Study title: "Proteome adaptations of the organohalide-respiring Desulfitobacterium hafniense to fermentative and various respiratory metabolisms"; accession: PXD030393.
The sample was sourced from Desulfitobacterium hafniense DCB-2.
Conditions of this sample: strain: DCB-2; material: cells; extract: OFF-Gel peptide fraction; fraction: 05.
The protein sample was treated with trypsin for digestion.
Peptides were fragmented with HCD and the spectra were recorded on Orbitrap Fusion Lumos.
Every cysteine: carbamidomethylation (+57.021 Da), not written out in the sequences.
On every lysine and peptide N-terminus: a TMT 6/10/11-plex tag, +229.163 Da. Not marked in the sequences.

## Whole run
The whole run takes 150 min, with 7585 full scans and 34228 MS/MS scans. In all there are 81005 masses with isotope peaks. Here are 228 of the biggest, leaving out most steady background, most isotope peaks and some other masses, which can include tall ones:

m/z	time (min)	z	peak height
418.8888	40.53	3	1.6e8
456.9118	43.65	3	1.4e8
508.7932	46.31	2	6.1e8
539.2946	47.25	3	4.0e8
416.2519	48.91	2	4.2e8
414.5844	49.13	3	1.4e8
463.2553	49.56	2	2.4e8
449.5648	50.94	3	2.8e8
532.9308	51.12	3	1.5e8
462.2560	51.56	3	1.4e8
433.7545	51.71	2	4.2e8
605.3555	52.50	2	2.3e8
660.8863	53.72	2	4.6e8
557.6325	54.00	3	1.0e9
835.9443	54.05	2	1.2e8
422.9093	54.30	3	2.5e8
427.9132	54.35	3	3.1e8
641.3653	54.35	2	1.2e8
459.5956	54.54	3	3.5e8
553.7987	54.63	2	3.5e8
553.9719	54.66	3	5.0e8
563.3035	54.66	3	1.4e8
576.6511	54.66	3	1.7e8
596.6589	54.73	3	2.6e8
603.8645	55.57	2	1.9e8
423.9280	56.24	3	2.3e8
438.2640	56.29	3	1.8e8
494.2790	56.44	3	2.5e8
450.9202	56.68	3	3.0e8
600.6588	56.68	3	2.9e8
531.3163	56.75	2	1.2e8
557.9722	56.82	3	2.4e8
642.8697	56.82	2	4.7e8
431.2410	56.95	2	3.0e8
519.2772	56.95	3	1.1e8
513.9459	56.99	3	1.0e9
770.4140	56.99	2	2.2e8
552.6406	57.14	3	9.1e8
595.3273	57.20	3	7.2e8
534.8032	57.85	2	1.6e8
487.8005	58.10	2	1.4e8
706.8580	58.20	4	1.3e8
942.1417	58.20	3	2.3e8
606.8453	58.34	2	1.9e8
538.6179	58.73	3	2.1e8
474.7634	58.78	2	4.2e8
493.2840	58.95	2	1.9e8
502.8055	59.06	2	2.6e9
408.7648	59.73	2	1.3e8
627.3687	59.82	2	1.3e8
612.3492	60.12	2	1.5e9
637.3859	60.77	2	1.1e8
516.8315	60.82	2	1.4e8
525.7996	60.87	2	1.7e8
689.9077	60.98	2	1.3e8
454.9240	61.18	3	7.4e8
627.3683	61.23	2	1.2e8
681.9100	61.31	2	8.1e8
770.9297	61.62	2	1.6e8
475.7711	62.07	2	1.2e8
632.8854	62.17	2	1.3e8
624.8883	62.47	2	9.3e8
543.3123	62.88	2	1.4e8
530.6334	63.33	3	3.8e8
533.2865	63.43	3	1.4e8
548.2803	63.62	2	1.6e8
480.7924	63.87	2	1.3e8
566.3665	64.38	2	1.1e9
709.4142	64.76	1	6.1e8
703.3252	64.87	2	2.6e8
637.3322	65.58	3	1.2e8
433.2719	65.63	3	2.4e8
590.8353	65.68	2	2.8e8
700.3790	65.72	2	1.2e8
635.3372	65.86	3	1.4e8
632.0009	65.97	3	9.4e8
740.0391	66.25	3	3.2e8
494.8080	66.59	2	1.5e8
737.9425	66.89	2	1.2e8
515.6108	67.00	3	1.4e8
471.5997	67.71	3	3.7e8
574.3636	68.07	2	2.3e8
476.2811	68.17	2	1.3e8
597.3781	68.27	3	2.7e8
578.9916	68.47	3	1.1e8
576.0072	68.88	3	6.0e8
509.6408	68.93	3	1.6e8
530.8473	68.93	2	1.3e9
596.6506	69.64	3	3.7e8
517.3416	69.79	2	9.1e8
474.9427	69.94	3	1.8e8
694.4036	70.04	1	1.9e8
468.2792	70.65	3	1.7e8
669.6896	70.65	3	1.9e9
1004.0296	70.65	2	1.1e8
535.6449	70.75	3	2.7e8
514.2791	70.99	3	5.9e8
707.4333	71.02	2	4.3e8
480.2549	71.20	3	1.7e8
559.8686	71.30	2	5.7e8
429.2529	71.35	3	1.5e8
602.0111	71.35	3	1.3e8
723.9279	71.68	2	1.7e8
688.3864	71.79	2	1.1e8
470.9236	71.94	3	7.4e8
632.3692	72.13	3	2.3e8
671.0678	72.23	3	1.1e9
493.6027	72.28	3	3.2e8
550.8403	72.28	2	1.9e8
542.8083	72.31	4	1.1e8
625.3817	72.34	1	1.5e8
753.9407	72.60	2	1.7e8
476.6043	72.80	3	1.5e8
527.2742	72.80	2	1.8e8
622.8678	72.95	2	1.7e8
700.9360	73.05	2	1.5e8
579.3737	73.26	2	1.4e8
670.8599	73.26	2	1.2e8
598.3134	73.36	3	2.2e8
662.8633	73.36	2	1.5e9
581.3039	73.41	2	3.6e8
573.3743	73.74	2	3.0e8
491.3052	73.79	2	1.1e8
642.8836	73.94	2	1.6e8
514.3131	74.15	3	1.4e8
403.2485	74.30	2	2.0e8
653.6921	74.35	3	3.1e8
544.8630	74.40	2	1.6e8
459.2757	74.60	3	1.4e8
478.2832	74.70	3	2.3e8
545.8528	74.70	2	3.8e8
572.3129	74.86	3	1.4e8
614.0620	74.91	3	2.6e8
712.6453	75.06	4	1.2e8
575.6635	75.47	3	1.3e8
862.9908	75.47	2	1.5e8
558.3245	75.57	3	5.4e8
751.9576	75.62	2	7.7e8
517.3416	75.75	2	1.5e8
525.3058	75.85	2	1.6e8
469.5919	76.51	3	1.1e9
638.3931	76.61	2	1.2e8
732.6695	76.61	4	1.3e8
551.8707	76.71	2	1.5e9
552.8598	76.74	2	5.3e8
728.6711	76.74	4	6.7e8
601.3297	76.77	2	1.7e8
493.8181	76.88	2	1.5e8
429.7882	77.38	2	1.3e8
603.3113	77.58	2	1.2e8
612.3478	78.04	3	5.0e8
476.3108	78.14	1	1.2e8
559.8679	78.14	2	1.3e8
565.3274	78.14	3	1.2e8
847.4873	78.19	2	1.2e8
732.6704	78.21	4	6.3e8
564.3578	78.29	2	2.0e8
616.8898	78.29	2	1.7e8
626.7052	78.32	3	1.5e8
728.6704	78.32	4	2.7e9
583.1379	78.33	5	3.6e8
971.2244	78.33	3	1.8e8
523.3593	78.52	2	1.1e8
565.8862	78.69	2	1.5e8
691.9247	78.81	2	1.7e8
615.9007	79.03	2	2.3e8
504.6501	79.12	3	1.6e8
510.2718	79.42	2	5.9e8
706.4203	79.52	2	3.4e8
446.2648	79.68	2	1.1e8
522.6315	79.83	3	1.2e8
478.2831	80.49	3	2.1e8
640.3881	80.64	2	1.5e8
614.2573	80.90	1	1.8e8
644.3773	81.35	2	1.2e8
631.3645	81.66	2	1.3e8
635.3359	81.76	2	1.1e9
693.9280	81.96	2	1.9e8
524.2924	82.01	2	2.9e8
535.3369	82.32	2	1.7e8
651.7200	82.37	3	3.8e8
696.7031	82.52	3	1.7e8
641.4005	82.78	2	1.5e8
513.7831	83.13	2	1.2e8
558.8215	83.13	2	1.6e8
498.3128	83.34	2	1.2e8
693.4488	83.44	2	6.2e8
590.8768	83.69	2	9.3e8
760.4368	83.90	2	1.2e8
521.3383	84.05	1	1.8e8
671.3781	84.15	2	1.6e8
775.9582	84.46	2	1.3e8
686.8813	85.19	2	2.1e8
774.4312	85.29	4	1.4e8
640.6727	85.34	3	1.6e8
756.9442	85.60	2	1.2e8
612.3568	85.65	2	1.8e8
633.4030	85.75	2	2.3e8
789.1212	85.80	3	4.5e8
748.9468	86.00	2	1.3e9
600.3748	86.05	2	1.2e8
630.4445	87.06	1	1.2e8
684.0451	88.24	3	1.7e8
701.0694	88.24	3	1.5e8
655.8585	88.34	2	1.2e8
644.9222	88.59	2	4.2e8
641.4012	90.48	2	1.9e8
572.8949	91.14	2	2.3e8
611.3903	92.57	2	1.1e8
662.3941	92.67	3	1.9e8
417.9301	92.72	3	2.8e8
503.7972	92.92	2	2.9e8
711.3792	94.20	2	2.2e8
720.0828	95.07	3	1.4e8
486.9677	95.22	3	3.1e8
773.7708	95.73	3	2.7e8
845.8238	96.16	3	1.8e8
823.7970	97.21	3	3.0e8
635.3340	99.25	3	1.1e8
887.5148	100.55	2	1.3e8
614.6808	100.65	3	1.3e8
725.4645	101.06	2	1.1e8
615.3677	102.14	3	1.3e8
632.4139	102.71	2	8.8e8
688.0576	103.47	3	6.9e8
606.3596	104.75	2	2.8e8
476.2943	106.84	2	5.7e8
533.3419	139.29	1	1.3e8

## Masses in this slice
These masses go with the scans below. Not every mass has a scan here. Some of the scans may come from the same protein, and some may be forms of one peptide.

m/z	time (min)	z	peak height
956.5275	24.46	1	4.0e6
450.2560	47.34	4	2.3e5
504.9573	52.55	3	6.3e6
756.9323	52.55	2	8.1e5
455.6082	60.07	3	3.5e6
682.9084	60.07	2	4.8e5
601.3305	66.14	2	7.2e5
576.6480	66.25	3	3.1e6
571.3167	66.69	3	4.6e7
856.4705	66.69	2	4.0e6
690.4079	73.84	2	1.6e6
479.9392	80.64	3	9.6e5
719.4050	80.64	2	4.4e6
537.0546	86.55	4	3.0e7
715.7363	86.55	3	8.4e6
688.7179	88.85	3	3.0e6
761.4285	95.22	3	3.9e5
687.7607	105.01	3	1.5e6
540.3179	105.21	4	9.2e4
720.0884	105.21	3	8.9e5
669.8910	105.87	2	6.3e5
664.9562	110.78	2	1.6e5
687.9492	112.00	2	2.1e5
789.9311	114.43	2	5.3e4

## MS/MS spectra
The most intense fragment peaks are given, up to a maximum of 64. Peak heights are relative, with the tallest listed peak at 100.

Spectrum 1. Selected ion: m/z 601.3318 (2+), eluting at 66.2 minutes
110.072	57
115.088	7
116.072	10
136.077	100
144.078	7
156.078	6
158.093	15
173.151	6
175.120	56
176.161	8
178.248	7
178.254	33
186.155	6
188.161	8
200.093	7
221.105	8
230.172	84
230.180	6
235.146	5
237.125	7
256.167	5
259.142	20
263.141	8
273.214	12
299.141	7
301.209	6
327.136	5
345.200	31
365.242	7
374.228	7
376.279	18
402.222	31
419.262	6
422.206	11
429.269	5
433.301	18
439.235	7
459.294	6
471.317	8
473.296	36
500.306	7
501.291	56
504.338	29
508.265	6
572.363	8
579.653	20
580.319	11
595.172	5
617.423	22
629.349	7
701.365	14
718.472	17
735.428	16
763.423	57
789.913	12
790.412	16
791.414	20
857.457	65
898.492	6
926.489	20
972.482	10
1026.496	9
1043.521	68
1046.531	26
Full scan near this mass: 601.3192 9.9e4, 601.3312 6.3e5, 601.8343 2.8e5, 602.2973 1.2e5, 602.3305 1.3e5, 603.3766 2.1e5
Peptide call: DGVVYYTR [98%]
Explained peaks:
- imm Y, 136.077
- whole tag, 230.172
- y7, 857.457
- b5, 763.423
- y1, 175.120
- b3, 501.291
- a3, 473.296
- b2, 402.222
- b1, 345.200
- y2-NH3, 259.142
- b6, 926.489
- a5, 735.428
- y1-NH3, 158.093
- y5, 701.365
- y3-NH3, 422.206
- VY internal, 263.141
- y3, 439.235
- YY-CO internal, 299.141
- a2, 374.228
- a6, 898.492
- GVV internal, 256.167
- VY-CO internal, 235.146
- YY internal, 327.136

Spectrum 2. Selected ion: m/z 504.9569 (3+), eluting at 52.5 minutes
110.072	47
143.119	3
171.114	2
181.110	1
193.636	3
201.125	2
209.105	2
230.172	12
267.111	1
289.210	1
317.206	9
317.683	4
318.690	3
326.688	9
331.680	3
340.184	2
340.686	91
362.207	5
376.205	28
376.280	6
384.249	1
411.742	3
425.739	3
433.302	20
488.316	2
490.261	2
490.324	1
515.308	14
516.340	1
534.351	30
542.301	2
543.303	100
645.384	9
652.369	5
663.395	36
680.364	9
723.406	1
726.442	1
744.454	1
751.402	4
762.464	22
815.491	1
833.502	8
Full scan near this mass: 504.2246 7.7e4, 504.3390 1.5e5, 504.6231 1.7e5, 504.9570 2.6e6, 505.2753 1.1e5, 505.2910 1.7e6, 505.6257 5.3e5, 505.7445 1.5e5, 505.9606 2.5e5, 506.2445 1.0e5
Peptide call: SPEHAVETGK [99%]
Explained peaks:
- b3, 543.303
- b4^2, 340.686
- imm H, 110.072
- y4, 663.395
- y3, 534.351
- b5^2, 376.205
- y5, 762.464
- y2, 433.302
- a3, 515.308
- whole tag, 230.172
- b4, 680.364
- y4-H2O, 645.384
- b1, 317.206
- y6, 833.502
- y1, 376.280
- a4, 652.369
- b5, 751.402
- AV-CO internal, 143.119
- b4-H2O^2, 331.680
- b6^2, 425.739
- HA internal, 209.105
- b7^2, 490.261
- AV internal, 171.114
- a1, 289.210
- y5-H2O, 744.454
- HA-CO internal, 181.110
- a5, 723.406
- y6-H2O, 815.491
- y3-H2O, 516.340
- EH internal, 267.111

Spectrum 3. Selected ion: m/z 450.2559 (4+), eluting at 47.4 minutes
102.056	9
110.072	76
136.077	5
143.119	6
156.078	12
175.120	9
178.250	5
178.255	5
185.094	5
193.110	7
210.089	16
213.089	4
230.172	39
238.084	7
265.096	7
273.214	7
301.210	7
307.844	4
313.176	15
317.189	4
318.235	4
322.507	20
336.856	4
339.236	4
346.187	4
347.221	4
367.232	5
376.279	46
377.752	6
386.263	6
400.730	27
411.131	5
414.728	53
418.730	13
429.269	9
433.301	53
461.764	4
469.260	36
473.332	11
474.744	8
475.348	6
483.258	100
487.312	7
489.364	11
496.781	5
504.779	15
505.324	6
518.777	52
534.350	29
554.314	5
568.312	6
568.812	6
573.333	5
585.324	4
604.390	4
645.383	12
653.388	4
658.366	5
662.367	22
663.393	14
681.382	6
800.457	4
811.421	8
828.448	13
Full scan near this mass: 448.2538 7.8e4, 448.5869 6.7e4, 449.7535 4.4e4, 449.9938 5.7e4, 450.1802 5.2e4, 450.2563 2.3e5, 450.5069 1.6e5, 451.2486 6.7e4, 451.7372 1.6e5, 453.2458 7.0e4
Relative to scan 2, this peptide measures about 285.15 Da heavier. Recurring here: that scan's y1, y2, y3 and y4. Shifted by that mass, divided by the ion's charge: scan 2's b3 to 828.448 (b5 here), b4^2 to 483.258 (b6^2 here), b5^2 to 518.777 (b7^2 here), b6^2 to 568.312 (b8^2 here).
Peptide call: ERSPEHAVETGK [99%]
Explained peaks:
- b6^2, 483.258
- imm H, 110.072
- b5^2, 414.728
- y2, 433.301
- b7^2, 518.777
- y1, 376.279
- whole tag, 230.172
- y3, 534.350
- b6^3, 322.507
- y4, 663.393
- b5, 828.448
- y4-H2O, 645.383
- imm E, 102.056
- b6-NH3^2, 474.744
- b5-NH3, 811.421
- b8^2 M+1, 568.812
- b8^2, 568.312
- SP internal, 185.094
- b7^3, 346.187
- b3-NH3, 585.324
- a5, 800.457

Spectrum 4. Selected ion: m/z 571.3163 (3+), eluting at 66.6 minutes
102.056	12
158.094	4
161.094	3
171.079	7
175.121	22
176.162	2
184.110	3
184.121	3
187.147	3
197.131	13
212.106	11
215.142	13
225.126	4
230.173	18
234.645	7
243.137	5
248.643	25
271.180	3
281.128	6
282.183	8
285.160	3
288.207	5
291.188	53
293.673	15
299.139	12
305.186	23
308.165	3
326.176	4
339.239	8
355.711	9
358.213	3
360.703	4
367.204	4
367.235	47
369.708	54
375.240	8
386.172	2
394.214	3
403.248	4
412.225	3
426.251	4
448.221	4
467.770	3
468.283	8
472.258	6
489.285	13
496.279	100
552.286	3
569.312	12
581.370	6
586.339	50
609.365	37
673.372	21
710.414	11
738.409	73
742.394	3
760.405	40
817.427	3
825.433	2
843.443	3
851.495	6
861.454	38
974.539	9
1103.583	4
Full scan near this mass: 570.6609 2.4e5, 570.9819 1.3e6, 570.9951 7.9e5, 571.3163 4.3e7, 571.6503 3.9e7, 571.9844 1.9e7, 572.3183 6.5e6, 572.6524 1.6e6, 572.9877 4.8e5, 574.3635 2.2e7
Peptide call: HEIEITSSPNSLR [99%]
Explained peaks:
- b2, 496.279
- b4, 738.409
- b4^2, 369.708
- y5, 586.339
- b1, 367.235
- y7, 760.405
- y8, 861.454
- b3, 609.365
- b2^2, 248.643
- b3^2, 305.186
- y1, 175.121
- y6, 673.372
- whole tag, 230.173
- y5^2, 293.673
- IT internal, 215.142
- IT-H2O internal, 197.131
- y4, 489.285
- imm E, 102.056
- y5-NH3, 569.312
- SPN internal, 299.139
- PN internal, 212.106
- a4, 710.414
- y9, 974.539
- a1, 339.239
- a2, 468.283
- y3, 375.240
- a3, 581.370
- y4-NH3, 472.258
- b5, 851.495
- SPN-H2O internal, 281.128
- EI internal, 243.137
- y2, 288.207
- y1-NH3, 158.094
- b4-H2O^2, 360.703
- y10, 1103.583
- EI-H2O internal, 225.126
- b5^2, 426.251
- b1^2, 184.121
- b6-H2O^2, 467.770
- IT-CO internal, 187.147
- y5-NH3^2, 285.160
- y3-NH3, 358.213
- PN-CO internal, 184.110
- PNSL internal, 412.225
- y7-H2O, 742.394
- y2-NH3, 271.180
- y8-H2O, 843.443
- SSPN internal, 386.172

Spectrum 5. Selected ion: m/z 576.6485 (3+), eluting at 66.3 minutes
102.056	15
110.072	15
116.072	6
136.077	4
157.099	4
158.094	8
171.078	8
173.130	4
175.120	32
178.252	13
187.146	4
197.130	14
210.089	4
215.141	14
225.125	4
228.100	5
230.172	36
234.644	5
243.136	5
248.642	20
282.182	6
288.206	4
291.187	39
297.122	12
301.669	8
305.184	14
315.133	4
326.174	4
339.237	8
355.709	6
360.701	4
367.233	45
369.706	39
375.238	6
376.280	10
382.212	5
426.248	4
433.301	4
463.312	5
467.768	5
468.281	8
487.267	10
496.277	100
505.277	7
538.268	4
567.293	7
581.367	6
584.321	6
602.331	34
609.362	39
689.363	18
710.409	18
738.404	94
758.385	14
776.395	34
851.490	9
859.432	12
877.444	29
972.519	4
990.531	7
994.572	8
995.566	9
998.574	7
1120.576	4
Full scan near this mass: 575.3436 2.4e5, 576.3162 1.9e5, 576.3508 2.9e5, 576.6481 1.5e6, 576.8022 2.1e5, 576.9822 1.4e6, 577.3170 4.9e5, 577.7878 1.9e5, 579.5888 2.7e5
Peptide call: HEIEITSSP[+15.9949]NSLR [40%]
Explained peaks:
- b2, 496.277
- b4, 738.404
- b1, 367.233
- b3, 609.362
- b4^2, 369.706
- whole tag, 230.172
- y5, 602.331
- y7, 776.395
- y1, 175.120
- y8, 877.444
- b2^2, 248.642
- a4, 710.409
- y6, 689.363
- imm H, 110.072
- imm E, 102.056
- IT internal, 215.141
- y7-H2O, 758.385
- b3^2, 305.184
- IT-H2O internal, 197.130
- SP[+15.9949]N-H2O internal, 297.122
- y8-H2O, 859.432
- b5, 851.490
- y1-NH3, 158.094
- y5^2, 301.669
- a2, 468.281
- a1, 339.237
- y9, 990.531
- a3, 581.367
- y3, 375.238
- y5-H2O, 584.321
- b6-H2O^2, 467.768
- EI internal, 243.136
- P[+15.9949]N internal, 228.100
- b4-H2O^2, 360.701
- EI-H2O internal, 225.125
- IT-CO internal, 187.146
- SP[+15.9949]N internal, 315.133
- y2, 288.206
- b5^2, 426.248
- y9-H2O, 972.519

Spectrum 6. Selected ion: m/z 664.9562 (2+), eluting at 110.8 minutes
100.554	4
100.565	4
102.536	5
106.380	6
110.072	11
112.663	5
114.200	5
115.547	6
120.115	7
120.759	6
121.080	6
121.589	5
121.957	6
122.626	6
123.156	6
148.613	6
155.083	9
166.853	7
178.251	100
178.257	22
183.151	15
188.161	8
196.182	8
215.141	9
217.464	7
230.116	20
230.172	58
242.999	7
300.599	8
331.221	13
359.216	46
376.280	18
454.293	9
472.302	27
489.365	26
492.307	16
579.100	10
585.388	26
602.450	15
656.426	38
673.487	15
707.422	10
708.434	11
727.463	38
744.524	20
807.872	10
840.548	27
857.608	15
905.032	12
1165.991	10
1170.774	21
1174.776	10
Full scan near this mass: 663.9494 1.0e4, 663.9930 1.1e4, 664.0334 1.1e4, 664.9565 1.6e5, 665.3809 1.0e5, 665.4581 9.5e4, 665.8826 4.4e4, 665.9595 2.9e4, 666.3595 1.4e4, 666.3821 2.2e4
Peptide call: ELLAAIIK [99%]
Explained peaks:
- whole tag, 230.172
- b1, 359.216
- b4, 656.426
- b5, 727.463
- b6, 840.548
- b2, 472.302
- b3, 585.388
- y2, 489.365
- y5, 744.524
- y1, 376.280
- y4, 673.487
- y3, 602.450
- y6, 857.608
- a1, 331.221
- b2-H2O, 454.293

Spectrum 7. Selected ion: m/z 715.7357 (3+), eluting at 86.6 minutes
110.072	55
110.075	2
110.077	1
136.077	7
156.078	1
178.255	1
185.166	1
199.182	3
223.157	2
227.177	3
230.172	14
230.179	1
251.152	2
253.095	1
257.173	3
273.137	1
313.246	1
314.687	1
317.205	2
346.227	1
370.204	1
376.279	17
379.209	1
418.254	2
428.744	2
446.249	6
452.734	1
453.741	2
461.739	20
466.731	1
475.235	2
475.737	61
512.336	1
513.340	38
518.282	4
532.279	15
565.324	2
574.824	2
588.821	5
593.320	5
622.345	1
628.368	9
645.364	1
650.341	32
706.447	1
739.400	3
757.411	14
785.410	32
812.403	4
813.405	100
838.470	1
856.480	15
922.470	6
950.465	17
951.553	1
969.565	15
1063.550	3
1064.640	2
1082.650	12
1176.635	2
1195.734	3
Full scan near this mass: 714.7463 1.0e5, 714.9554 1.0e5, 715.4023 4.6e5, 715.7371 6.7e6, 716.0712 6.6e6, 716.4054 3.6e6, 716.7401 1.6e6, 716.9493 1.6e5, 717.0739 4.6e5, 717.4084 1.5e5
Peptide call: SEFGYHIILVEDHK [99%]
Explained peaks:
- b5, 813.405
- b6^2, 475.737
- imm H, 110.072
- y2, 513.340
- b4, 650.341
- a5, 785.410
- y1, 376.279
- b6, 950.465
- b7^2, 532.279
- y5, 856.480
- y6, 969.565
- whole tag, 230.172
- y4, 757.411
- y7, 1082.650
- y3, 628.368
- imm Y, 136.077
- a6, 922.470
- b2, 446.249
- b3, 593.320
- b8^2, 588.821
- y4-H2O, 739.400
- y2^2, 257.173
- b7, 1063.550
- II internal, 227.177
- y8, 1195.734
- II-CO internal, 199.182
- HI-CO internal, 223.157
- b1, 317.205
- HI internal, 251.152
- a3, 565.324
- b8, 1176.635
- a2, 418.254
- y5^2, 428.744
- y7-H2O, 1064.640
- y4-H2O^2, 370.204
- y4^2, 379.209
- y3^2, 314.687
- b6-H2O^2, 466.731
- y5-H2O, 838.470
- a4, 622.345
- y6-H2O, 951.553
- b9^2, 645.364
- DH internal, 253.095

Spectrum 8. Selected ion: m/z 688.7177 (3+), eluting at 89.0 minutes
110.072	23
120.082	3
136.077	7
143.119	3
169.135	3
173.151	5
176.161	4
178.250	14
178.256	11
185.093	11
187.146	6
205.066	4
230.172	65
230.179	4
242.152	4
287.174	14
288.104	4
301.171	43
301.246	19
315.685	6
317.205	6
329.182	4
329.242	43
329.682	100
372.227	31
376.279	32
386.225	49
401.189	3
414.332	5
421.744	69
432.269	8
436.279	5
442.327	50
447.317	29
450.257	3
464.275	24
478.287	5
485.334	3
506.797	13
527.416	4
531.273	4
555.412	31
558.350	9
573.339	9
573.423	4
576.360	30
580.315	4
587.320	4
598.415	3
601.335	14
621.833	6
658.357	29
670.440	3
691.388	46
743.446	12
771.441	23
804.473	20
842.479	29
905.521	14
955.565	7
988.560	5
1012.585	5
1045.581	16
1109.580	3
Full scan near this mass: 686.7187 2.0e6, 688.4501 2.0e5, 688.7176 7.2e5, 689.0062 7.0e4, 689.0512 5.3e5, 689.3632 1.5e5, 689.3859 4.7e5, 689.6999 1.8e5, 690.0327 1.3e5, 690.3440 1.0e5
Peptide call: SFHGLAIGM[+15.9949]TLDEAK [99%]
Explained peaks:
- b4^2, 329.682
- b6^2, 421.744
- whole tag, 230.172
- b5^2, 386.225
- y4, 691.388
- b3^2, 301.171
- y1, 376.279
- y3, 576.360
- b6, 842.479
- y2, 447.317
- b4, 658.357
- b2, 464.275
- b5, 771.441
- imm H, 110.072
- y5, 804.473
- y8-CH4SO, 1045.581
- y6, 905.521
- b3, 601.335
- b8^2, 506.797
- a5, 743.446
- a3, 573.339
- y3-H2O, 558.350
- b7, 955.565
- b1, 317.205
- b10-H2O^2, 621.833
- a2, 436.279
- b8, 1012.585
- b7^2, 478.287
- y7-CH4SO, 988.560
- GLA internal, 242.152
- GM[+15.9949] internal, 205.066
- b9^2, 580.315
- y8, 1109.580
- imm F, 120.082

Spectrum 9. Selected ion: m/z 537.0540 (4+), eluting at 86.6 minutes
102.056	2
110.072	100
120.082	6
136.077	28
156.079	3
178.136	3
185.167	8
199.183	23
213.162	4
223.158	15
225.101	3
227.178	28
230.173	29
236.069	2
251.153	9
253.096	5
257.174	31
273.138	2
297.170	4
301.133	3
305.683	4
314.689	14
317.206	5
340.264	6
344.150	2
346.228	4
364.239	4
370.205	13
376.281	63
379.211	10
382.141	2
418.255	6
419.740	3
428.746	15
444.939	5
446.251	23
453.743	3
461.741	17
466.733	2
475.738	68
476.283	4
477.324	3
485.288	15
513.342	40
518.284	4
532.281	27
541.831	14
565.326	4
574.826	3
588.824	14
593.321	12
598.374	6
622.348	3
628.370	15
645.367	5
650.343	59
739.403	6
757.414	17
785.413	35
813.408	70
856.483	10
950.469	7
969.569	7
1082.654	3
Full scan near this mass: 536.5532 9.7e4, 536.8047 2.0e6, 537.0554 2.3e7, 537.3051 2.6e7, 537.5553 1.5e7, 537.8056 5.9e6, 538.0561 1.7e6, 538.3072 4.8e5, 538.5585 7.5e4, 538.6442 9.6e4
The same neutral mass as scan 7, in a different charge state and at about the same time. Shared peaks include that scan's y3, y3^2, y4, y4^2, y5, y5^2, y6 and y7.
Peptide call: SEFGYHIILVEDHK [99%]
Explained peaks:
- imm H, 110.072
- b5, 813.408
- b6^2, 475.738
- y1, 376.281
- b4, 650.343
- y2, 513.342
- a5, 785.413
- y2^2, 257.174
- whole tag, 230.173
- imm Y, 136.077
- II internal, 227.178
- b7^2, 532.281
- II-CO internal, 199.183
- b2, 446.251
- y4, 757.414
- y6^2, 485.288
- HI-CO internal, 223.158
- y3, 628.370
- y5^2, 428.746
- y3^2, 314.689
- b8^2, 588.824
- y7^2, 541.831
- y4-H2O^2, 370.205
- b3, 593.321
- y5, 856.483
- y4^2, 379.211
- HI internal, 251.153
- LV-CO internal, 185.167
- y6, 969.569
- b6, 950.469
- imm F, 120.082
- IIL internal, 340.264
- y8^2, 598.374
- a2, 418.255
- y4-H2O, 739.403
- y9^3, 444.939
- DH internal, 253.096
- b9^2, 645.367
- b1, 317.206
- LV internal, 213.162
- a3, 565.326
- y3-H2O^2, 305.683
- HII internal, 364.239
- y6-H2O^2, 476.283
- DH-CO internal, 225.101
- y5-H2O^2, 419.740
- a4, 622.348
- YH internal, 301.133
- HIIL internal, 477.324
- y7, 1082.654
- EDH internal, 382.141
- VED internal, 344.150
- YH-CO internal, 273.138
- imm E, 102.056
- b6-H2O^2, 466.733

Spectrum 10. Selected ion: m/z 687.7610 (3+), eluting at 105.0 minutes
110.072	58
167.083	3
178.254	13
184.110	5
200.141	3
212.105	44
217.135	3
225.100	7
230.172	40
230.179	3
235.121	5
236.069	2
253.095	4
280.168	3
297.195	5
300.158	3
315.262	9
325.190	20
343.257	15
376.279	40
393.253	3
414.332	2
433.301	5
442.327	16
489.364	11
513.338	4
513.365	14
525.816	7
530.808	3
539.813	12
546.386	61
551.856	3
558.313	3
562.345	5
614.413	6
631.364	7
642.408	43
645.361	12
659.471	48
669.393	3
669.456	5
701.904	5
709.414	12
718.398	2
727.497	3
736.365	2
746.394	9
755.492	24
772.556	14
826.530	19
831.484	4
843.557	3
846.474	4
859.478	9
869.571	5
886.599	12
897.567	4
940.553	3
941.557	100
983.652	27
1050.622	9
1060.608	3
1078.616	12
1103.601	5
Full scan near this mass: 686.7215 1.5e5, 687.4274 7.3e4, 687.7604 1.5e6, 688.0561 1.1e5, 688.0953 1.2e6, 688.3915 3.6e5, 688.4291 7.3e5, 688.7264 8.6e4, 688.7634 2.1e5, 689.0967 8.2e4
Peptide call: LVAELADHPNIIGIK [99%]
Explained peaks:
- b7, 941.557
- y3, 546.386
- imm H, 110.072
- y4, 659.471
- PN internal, 212.105
- b4, 642.408
- y1, 376.279
- whole tag, 230.172
- y7, 983.652
- b5, 755.492
- PNI internal, 325.190
- b6, 826.530
- b2, 442.327
- b1, 343.257
- y5, 772.556
- b3, 513.365
- b8^2, 539.813
- b8, 1078.616
- b10^2, 645.361
- y6, 886.599
- y2, 489.364
- a8, 1050.622
- a1, 315.262
- DH-CO internal, 225.100
- a4, 614.413
- HP internal, 235.121
- PN-CO internal, 184.110
- b11^2, 701.904
- y6-NH3, 869.571
- DH internal, 253.095
- VAE internal, 300.158
- b8-H2O, 1060.608
- a5, 727.497
- b8-H2O^2, 530.808
- a2, 414.332
Further peaks fit a co-eluting peptide: VGGDSTLPFLHFEGK (3+, m/z 688.06): y2 433.301, b4 558.313, y3 562.345, y4 709.414, b6 746.394, y5 846.474, b7 859.478, b9 1103.601

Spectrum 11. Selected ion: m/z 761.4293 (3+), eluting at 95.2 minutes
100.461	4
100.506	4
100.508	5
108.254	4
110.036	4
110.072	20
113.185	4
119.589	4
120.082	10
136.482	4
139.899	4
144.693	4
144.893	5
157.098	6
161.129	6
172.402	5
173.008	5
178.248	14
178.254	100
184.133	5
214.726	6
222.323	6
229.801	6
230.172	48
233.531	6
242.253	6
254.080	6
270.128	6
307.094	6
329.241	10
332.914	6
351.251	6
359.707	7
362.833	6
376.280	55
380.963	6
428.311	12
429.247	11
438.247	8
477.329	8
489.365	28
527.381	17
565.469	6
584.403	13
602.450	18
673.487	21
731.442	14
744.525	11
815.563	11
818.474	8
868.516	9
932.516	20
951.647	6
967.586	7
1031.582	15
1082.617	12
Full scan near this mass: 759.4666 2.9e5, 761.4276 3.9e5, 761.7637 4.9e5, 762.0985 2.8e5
Peptide call: VVVGM[+15.9949]SGGVDSSM[+15.9949]AAALLK [99%]
Explained peaks:
- y1, 376.280
- whole tag, 230.172
- y2, 489.365
- y4, 673.487
- b8, 932.516
- y3, 602.450
- b3, 527.381
- b9, 1031.582
- b5, 731.442
- b4, 584.403
- b2, 428.311
- b10-CH4SO, 1082.617
- y5, 744.525
- y6, 815.563
- b1, 329.241
- b8-CH4SO, 868.516
- b6, 818.474
- b9-CH4SO, 967.586

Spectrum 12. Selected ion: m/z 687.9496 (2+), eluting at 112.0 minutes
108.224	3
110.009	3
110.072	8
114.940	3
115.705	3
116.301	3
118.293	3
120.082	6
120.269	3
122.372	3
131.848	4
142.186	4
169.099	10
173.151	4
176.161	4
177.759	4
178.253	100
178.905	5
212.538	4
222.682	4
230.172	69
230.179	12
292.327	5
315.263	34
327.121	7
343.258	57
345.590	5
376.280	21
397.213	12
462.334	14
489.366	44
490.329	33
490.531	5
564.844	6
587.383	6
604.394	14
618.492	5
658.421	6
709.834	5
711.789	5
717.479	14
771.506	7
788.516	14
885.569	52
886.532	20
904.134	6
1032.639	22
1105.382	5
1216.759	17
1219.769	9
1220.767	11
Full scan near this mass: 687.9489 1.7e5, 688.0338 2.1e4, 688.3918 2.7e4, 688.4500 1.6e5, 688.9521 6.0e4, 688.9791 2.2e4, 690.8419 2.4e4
Peptide call: LFPAIDLK [99%]
Explained peaks:
- whole tag, 230.172
- b1, 343.258
- y6, 885.569
- y2, 489.366
- a1, 315.263
- b2, 490.329
- y7, 1032.639
- y1, 376.280
- b6, 886.532
- a2, 462.334
- y4, 717.479
- y3, 604.394
- y5, 788.516
- PAID internal, 397.213
- PA internal, 169.099
- b5, 771.506
- b4, 658.421
- b3, 587.383
- imm F, 120.082

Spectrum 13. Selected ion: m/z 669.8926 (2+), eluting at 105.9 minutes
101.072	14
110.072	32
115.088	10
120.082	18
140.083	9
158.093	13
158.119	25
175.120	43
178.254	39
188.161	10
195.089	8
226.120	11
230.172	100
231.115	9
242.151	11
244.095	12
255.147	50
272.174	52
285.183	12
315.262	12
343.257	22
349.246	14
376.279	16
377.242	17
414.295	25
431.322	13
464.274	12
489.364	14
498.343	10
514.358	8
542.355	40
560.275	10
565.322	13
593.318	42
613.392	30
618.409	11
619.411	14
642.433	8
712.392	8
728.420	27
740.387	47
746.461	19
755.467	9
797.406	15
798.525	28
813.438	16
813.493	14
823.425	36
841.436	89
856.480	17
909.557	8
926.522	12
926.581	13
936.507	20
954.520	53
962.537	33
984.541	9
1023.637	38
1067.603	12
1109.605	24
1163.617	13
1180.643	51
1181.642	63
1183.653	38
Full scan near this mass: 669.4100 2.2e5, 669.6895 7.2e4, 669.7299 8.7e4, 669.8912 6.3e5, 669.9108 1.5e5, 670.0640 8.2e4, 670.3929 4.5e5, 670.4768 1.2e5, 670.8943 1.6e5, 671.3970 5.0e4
Peptide call: FSEFTLIPR [99%]
Explained peaks:
- whole tag, 230.172
- b5, 841.436
- b6, 954.520
- y2, 272.174
- y2-NH3, 255.147
- b4, 740.387
- y1, 175.120
- b3, 593.318
- b5-H2O, 823.425
- y8, 962.537
- b6-H2O, 936.507
- y6, 746.461
- imm F, 120.082
- b1, 377.242
- a5, 813.438
- a1, 349.246
- y1-NH3, 158.093
- a3, 565.322
- b2, 464.274
- a6, 926.522
- b7, 1067.603
- y4, 498.343
- a4, 712.392

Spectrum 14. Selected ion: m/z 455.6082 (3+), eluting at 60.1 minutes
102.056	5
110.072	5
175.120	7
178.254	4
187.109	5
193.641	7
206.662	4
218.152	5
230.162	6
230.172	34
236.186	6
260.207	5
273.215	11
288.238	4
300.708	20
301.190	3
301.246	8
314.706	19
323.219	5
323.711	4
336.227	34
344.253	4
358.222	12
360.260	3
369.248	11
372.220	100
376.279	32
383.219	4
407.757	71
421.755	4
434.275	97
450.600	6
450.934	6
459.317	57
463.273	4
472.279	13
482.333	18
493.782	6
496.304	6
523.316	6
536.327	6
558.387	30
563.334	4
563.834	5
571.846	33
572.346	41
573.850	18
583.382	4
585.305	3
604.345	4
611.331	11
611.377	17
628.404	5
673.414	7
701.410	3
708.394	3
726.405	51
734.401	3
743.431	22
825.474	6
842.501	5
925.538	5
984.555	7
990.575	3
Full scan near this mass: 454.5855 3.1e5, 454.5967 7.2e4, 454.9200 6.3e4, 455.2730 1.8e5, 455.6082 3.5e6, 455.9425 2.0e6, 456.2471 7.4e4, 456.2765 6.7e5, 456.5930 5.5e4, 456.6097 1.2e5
Peptide call: RLEDVM[+15.9949]K [99%]
Explained peaks:
- b4^2, 372.220
- prec-CH4SO^3, 434.275
- y2-CH4SO, 459.317
- b4-NH3, 726.405
- whole tag, 230.172
- y1, 376.279
- y3-CH4SO, 558.387
- b4, 743.431
- b3^2, 314.706
- b2-NH3, 482.333
- b3-NH3, 611.377
- y4-CH4SO, 673.414
- b1^2, 193.641
- y2, 523.316
- b5-NH3, 825.474
- b3, 628.404
- b5, 842.501
- b6-CH4SO, 925.538
- imm E, 102.056
- b5^2, 421.755

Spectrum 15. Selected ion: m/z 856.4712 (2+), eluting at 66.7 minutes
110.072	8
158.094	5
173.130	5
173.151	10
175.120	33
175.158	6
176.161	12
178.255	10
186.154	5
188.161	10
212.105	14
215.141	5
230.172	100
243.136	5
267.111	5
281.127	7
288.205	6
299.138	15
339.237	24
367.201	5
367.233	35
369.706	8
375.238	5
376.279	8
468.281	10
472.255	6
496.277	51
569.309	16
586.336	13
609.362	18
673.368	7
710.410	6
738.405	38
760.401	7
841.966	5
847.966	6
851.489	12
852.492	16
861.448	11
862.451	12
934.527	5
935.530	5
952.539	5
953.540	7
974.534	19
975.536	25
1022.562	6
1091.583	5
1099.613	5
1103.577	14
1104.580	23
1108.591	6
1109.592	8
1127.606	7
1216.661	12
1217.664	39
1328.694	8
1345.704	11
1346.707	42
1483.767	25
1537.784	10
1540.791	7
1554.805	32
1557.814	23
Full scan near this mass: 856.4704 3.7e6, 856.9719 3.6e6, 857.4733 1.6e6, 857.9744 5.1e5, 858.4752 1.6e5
Same neutral mass as scan 4, in a different charge state and at about the same time. Shared peaks include that scan's y2, y3, y5, y6, y7, y8, y9 and y10.
Peptide call: HEIEITSSPNSLR [99%]
Explained peaks:
- whole tag, 230.172
- b2, 496.277
- b4, 738.405
- b1, 367.233
- y1, 175.120
- a1, 339.237
- y9, 974.534
- b3, 609.362
- y5-NH3, 569.309
- SPN internal, 299.138
- y10, 1103.577
- PN internal, 212.105
- y5, 586.336
- b5, 851.489
- y11, 1216.661
- y8 M+1, 862.451
- y8, 861.448
- y12, 1345.704
- a2, 468.281
- b8-H2O M+1, 1109.592
- imm H, 110.072
- SPN-H2O internal, 281.127
- y7, 760.401
- y6, 673.368
- b8-H2O, 1108.591
- y2, 288.205
- y4-NH3, 472.255
- a4, 710.410
- b6-H2O M+1, 935.530
- y1-NH3, 158.094
- y3, 375.238
- b6-H2O, 934.527
- EI internal, 243.136
- IT internal, 215.141
- b6, 952.539

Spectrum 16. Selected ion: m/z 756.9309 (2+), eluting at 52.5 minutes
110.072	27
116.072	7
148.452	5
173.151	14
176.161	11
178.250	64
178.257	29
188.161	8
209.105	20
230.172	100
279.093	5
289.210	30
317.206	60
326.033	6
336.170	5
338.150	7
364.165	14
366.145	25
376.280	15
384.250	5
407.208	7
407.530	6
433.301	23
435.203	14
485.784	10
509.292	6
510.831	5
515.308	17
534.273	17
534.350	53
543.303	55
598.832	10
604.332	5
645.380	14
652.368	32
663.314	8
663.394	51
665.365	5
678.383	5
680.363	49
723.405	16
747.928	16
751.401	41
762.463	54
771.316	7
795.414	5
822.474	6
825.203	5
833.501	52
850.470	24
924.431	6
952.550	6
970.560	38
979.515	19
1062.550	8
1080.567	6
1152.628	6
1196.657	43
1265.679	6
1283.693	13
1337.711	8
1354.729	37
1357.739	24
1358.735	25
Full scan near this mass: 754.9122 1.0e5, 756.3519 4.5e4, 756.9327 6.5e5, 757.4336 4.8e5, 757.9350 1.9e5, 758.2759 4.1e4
Same neutral mass as scan 2, in a different charge state and at about the same time. Recurring here: that scan's b4, b5, y1, y2, y3, y4, y5 and y6.
Peptide call: SPEHAVETGK [99%]
Explained peaks:
- whole tag, 230.172
- b1, 317.206
- b3, 543.303
- y5, 762.463
- y3, 534.350
- y6, 833.501
- y4, 663.394
- b4, 680.363
- y9, 1196.657
- b5, 751.401
- y7, 970.560
- a4, 652.368
- a1, 289.210
- imm H, 110.072
- b6, 850.470
- y2, 433.301
- HA internal, 209.105
- b7, 979.515
- a3, 515.308
- PEHAV internal, 534.273
- prec-H2O^2, 747.928
- a5, 723.405
- y1, 376.280
- y4-H2O, 645.380
- PEH internal, 364.165
- PEHA internal, 435.203
- y9^2, 598.832
- y7^2, 485.784
- PEHAVE internal, 663.314
- b8-H2O, 1062.550
- EHA internal, 338.150
- y7-H2O, 952.550
- b8, 1080.567
- a6, 822.474

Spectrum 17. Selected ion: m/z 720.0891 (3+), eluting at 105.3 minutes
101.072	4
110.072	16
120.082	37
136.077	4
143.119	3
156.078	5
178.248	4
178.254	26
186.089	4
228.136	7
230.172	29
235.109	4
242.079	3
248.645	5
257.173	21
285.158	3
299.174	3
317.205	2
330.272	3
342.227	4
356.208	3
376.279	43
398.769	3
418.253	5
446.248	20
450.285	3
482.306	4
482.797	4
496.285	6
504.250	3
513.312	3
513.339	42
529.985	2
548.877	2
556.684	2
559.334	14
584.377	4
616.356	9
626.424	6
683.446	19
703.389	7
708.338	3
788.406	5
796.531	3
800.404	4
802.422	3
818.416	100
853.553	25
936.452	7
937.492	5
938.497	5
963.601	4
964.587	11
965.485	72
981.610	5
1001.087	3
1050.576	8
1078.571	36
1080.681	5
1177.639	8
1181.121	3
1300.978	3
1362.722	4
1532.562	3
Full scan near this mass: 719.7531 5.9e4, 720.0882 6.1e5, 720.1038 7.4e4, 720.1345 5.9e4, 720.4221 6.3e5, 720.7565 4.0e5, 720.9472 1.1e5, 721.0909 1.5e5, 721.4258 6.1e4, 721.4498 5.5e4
Peptide call: SELGSDFLVQGLGLHK [99%]
Explained peaks:
- b6, 818.416
- b7, 965.485
- y1, 376.279
- y2, 513.339
- imm F, 120.082
- b8, 1078.571
- whole tag, 230.172
- y6, 853.553
- y2^2, 257.173
- b2, 446.248
- y4, 683.446
- imm H, 110.072
- b3, 559.334
- y7-NH3, 964.587
- b4, 616.356
- b9, 1177.639
- a8, 1050.576
- VQ internal, 228.136
- b5, 703.389
- y3, 626.424
- y8, 1080.681
- a2, 418.253
- a7, 937.492
- y7, 981.610
- b6-H2O, 800.404
- y7-NH3^2, 482.797
- y4^2, 342.227
- imm Q, 101.072
- QG internal, 186.089
- b11, 1362.722
- y5, 796.531
- VQG internal, 285.158
- QGL internal, 299.174
- y5^2, 398.769
- b1, 317.205

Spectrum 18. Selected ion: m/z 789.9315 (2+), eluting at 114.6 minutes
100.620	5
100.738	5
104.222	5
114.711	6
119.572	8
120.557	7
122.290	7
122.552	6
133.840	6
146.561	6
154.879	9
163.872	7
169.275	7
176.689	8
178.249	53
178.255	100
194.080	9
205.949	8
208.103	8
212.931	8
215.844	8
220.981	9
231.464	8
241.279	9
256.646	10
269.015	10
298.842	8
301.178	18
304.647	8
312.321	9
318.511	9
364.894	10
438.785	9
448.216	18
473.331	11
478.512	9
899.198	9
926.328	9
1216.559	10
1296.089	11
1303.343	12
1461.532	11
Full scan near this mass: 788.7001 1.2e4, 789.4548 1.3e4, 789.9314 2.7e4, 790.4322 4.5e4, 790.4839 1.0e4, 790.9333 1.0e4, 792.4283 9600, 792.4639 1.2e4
Peptide call: no confident match

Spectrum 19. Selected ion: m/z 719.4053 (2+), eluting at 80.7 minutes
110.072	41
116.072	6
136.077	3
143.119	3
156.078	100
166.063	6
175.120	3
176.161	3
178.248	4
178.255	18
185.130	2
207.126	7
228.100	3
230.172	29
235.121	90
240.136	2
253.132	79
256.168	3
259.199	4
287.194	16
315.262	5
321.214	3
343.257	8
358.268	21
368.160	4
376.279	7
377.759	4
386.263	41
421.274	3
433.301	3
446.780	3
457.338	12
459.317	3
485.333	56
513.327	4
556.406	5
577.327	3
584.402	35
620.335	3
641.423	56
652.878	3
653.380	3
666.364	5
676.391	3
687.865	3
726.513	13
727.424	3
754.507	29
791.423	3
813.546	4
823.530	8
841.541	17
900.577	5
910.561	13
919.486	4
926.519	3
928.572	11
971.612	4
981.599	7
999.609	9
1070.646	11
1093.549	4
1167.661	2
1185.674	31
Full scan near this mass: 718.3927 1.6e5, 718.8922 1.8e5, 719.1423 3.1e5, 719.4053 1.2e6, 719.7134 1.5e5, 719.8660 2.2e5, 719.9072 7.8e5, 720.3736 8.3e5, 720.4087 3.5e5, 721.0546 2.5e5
Peptide call: GVVVGLSSAADPH [99%]
Explained peaks:
- y1, 156.078
- y2-H2O, 235.121
- y2, 253.132
- b5, 641.423
- b3, 485.333
- b2, 386.263
- imm H, 110.072
- b4, 584.402
- b11, 1185.674
- whole tag, 230.172
- b6, 754.507
- a2, 358.268
- b7, 841.541
- b1, 287.194
- b8-H2O, 910.561
- a6, 726.513
- a3, 457.338
- b8, 928.572
- b10, 1070.646
- b9, 999.609
- b7-H2O, 823.530
- b9-H2O, 981.599
- a4, 556.406
- a8, 900.577
- a7, 813.546
- a1, 259.199
- a9, 971.612
- y3, 368.160
- VVG internal, 256.168
- b11-H2O, 1167.661

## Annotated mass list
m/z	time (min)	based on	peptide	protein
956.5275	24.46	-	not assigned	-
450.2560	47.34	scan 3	ERSPEHAVETGK	Radical SAM domain protein (B8FW68)
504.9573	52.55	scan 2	SPEHAVETGK	Radical SAM domain protein (B8FW68)
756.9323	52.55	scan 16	SPEHAVETGK	Radical SAM domain protein (B8FW68)
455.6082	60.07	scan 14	RLEDVM[+15.9949]K	Beta-lactamase domain protein (B8FXU8)
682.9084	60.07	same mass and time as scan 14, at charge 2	RLEDVM[+15.9949]K	Beta-lactamase domain protein (B8FXU8)
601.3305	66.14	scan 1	DGVVYYTR	Beta-lactamase domain protein (B8FXU8)
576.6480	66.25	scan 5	HEIEITSSP[+15.9949]NSLR (only a guess)	Uncharacterized protein (B8FT36), if the peptide is right
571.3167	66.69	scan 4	HEIEITSSPNSLR	Uncharacterized protein (B8FT36)
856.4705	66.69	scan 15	HEIEITSSPNSLR	Uncharacterized protein (B8FT36)
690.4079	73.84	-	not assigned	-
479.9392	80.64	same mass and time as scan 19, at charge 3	GVVVGLSSAADPH	Uncharacterized protein (B8FT36)
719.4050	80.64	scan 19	GVVVGLSSAADPH	Uncharacterized protein (B8FT36)
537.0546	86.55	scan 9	SEFGYHIILVEDHK	peptidylprolyl isomerase (B8FZB8)
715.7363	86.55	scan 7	SEFGYHIILVEDHK	peptidylprolyl isomerase (B8FZB8)
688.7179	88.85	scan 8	SFHGLAIGM[+15.9949]TLDEAK	Prokaryotic membrane lipoprotein lipid attachment site profile (B8FPG4)
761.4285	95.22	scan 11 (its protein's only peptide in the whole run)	VVVGM[+15.9949]SGGVDSSM[+15.9949]AAALLK	mnmA (rests on one peptide)
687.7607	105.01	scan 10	LVAELADHPNIIGIK	Dihydrodipicolinate synthetase (B8FRA3)
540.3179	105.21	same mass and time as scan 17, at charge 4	SELGSDFLVQGLGLHK	Uncharacterized protein (B8FT36)
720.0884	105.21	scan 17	SELGSDFLVQGLGLHK	Uncharacterized protein (B8FT36)
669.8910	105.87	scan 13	FSEFTLIPR	Prokaryotic membrane lipoprotein lipid attachment site profile (B8FPG4)
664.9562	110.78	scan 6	ELLAAIIK	Dihydrodipicolinate synthetase (B8FRA3)
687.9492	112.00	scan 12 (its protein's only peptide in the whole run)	LFPAIDLK	hisA (rests on one peptide)
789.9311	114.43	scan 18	not assigned	-

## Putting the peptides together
- Scans 1 and 14: 2 peptides of Beta-lactamase domain protein (Dhaf_4704, B8FXU8). These scans cover residues 252-258 and 317-324 of its 325 residues.
- Scans 2, 3 and 16: 2 peptides of Radical SAM domain protein (Dhaf_2654, B8FW68). These scans cover residues 176-187 of its 291 residues.
- Scans 4, 15, 17 and 19: 3 peptides of Uncharacterized protein (Dhaf_4042, B8FT36). These scans cover residues 7-22, 35-47 and 93-105 of its 155 residues. Scan 5 may belong here too.
- Scans 6 and 10: 2 peptides of Dihydrodipicolinate synthetase (Dhaf_1978, B8FRA3). These scans cover residues 150-164 and 282-289 of its 296 residues.
- Scans 8 and 13: 2 peptides of Prokaryotic membrane lipoprotein lipid attachment site profile (Dhaf_1643, B8FPG4). These scans cover residues 246-254 and 278-292 of its 427 residues.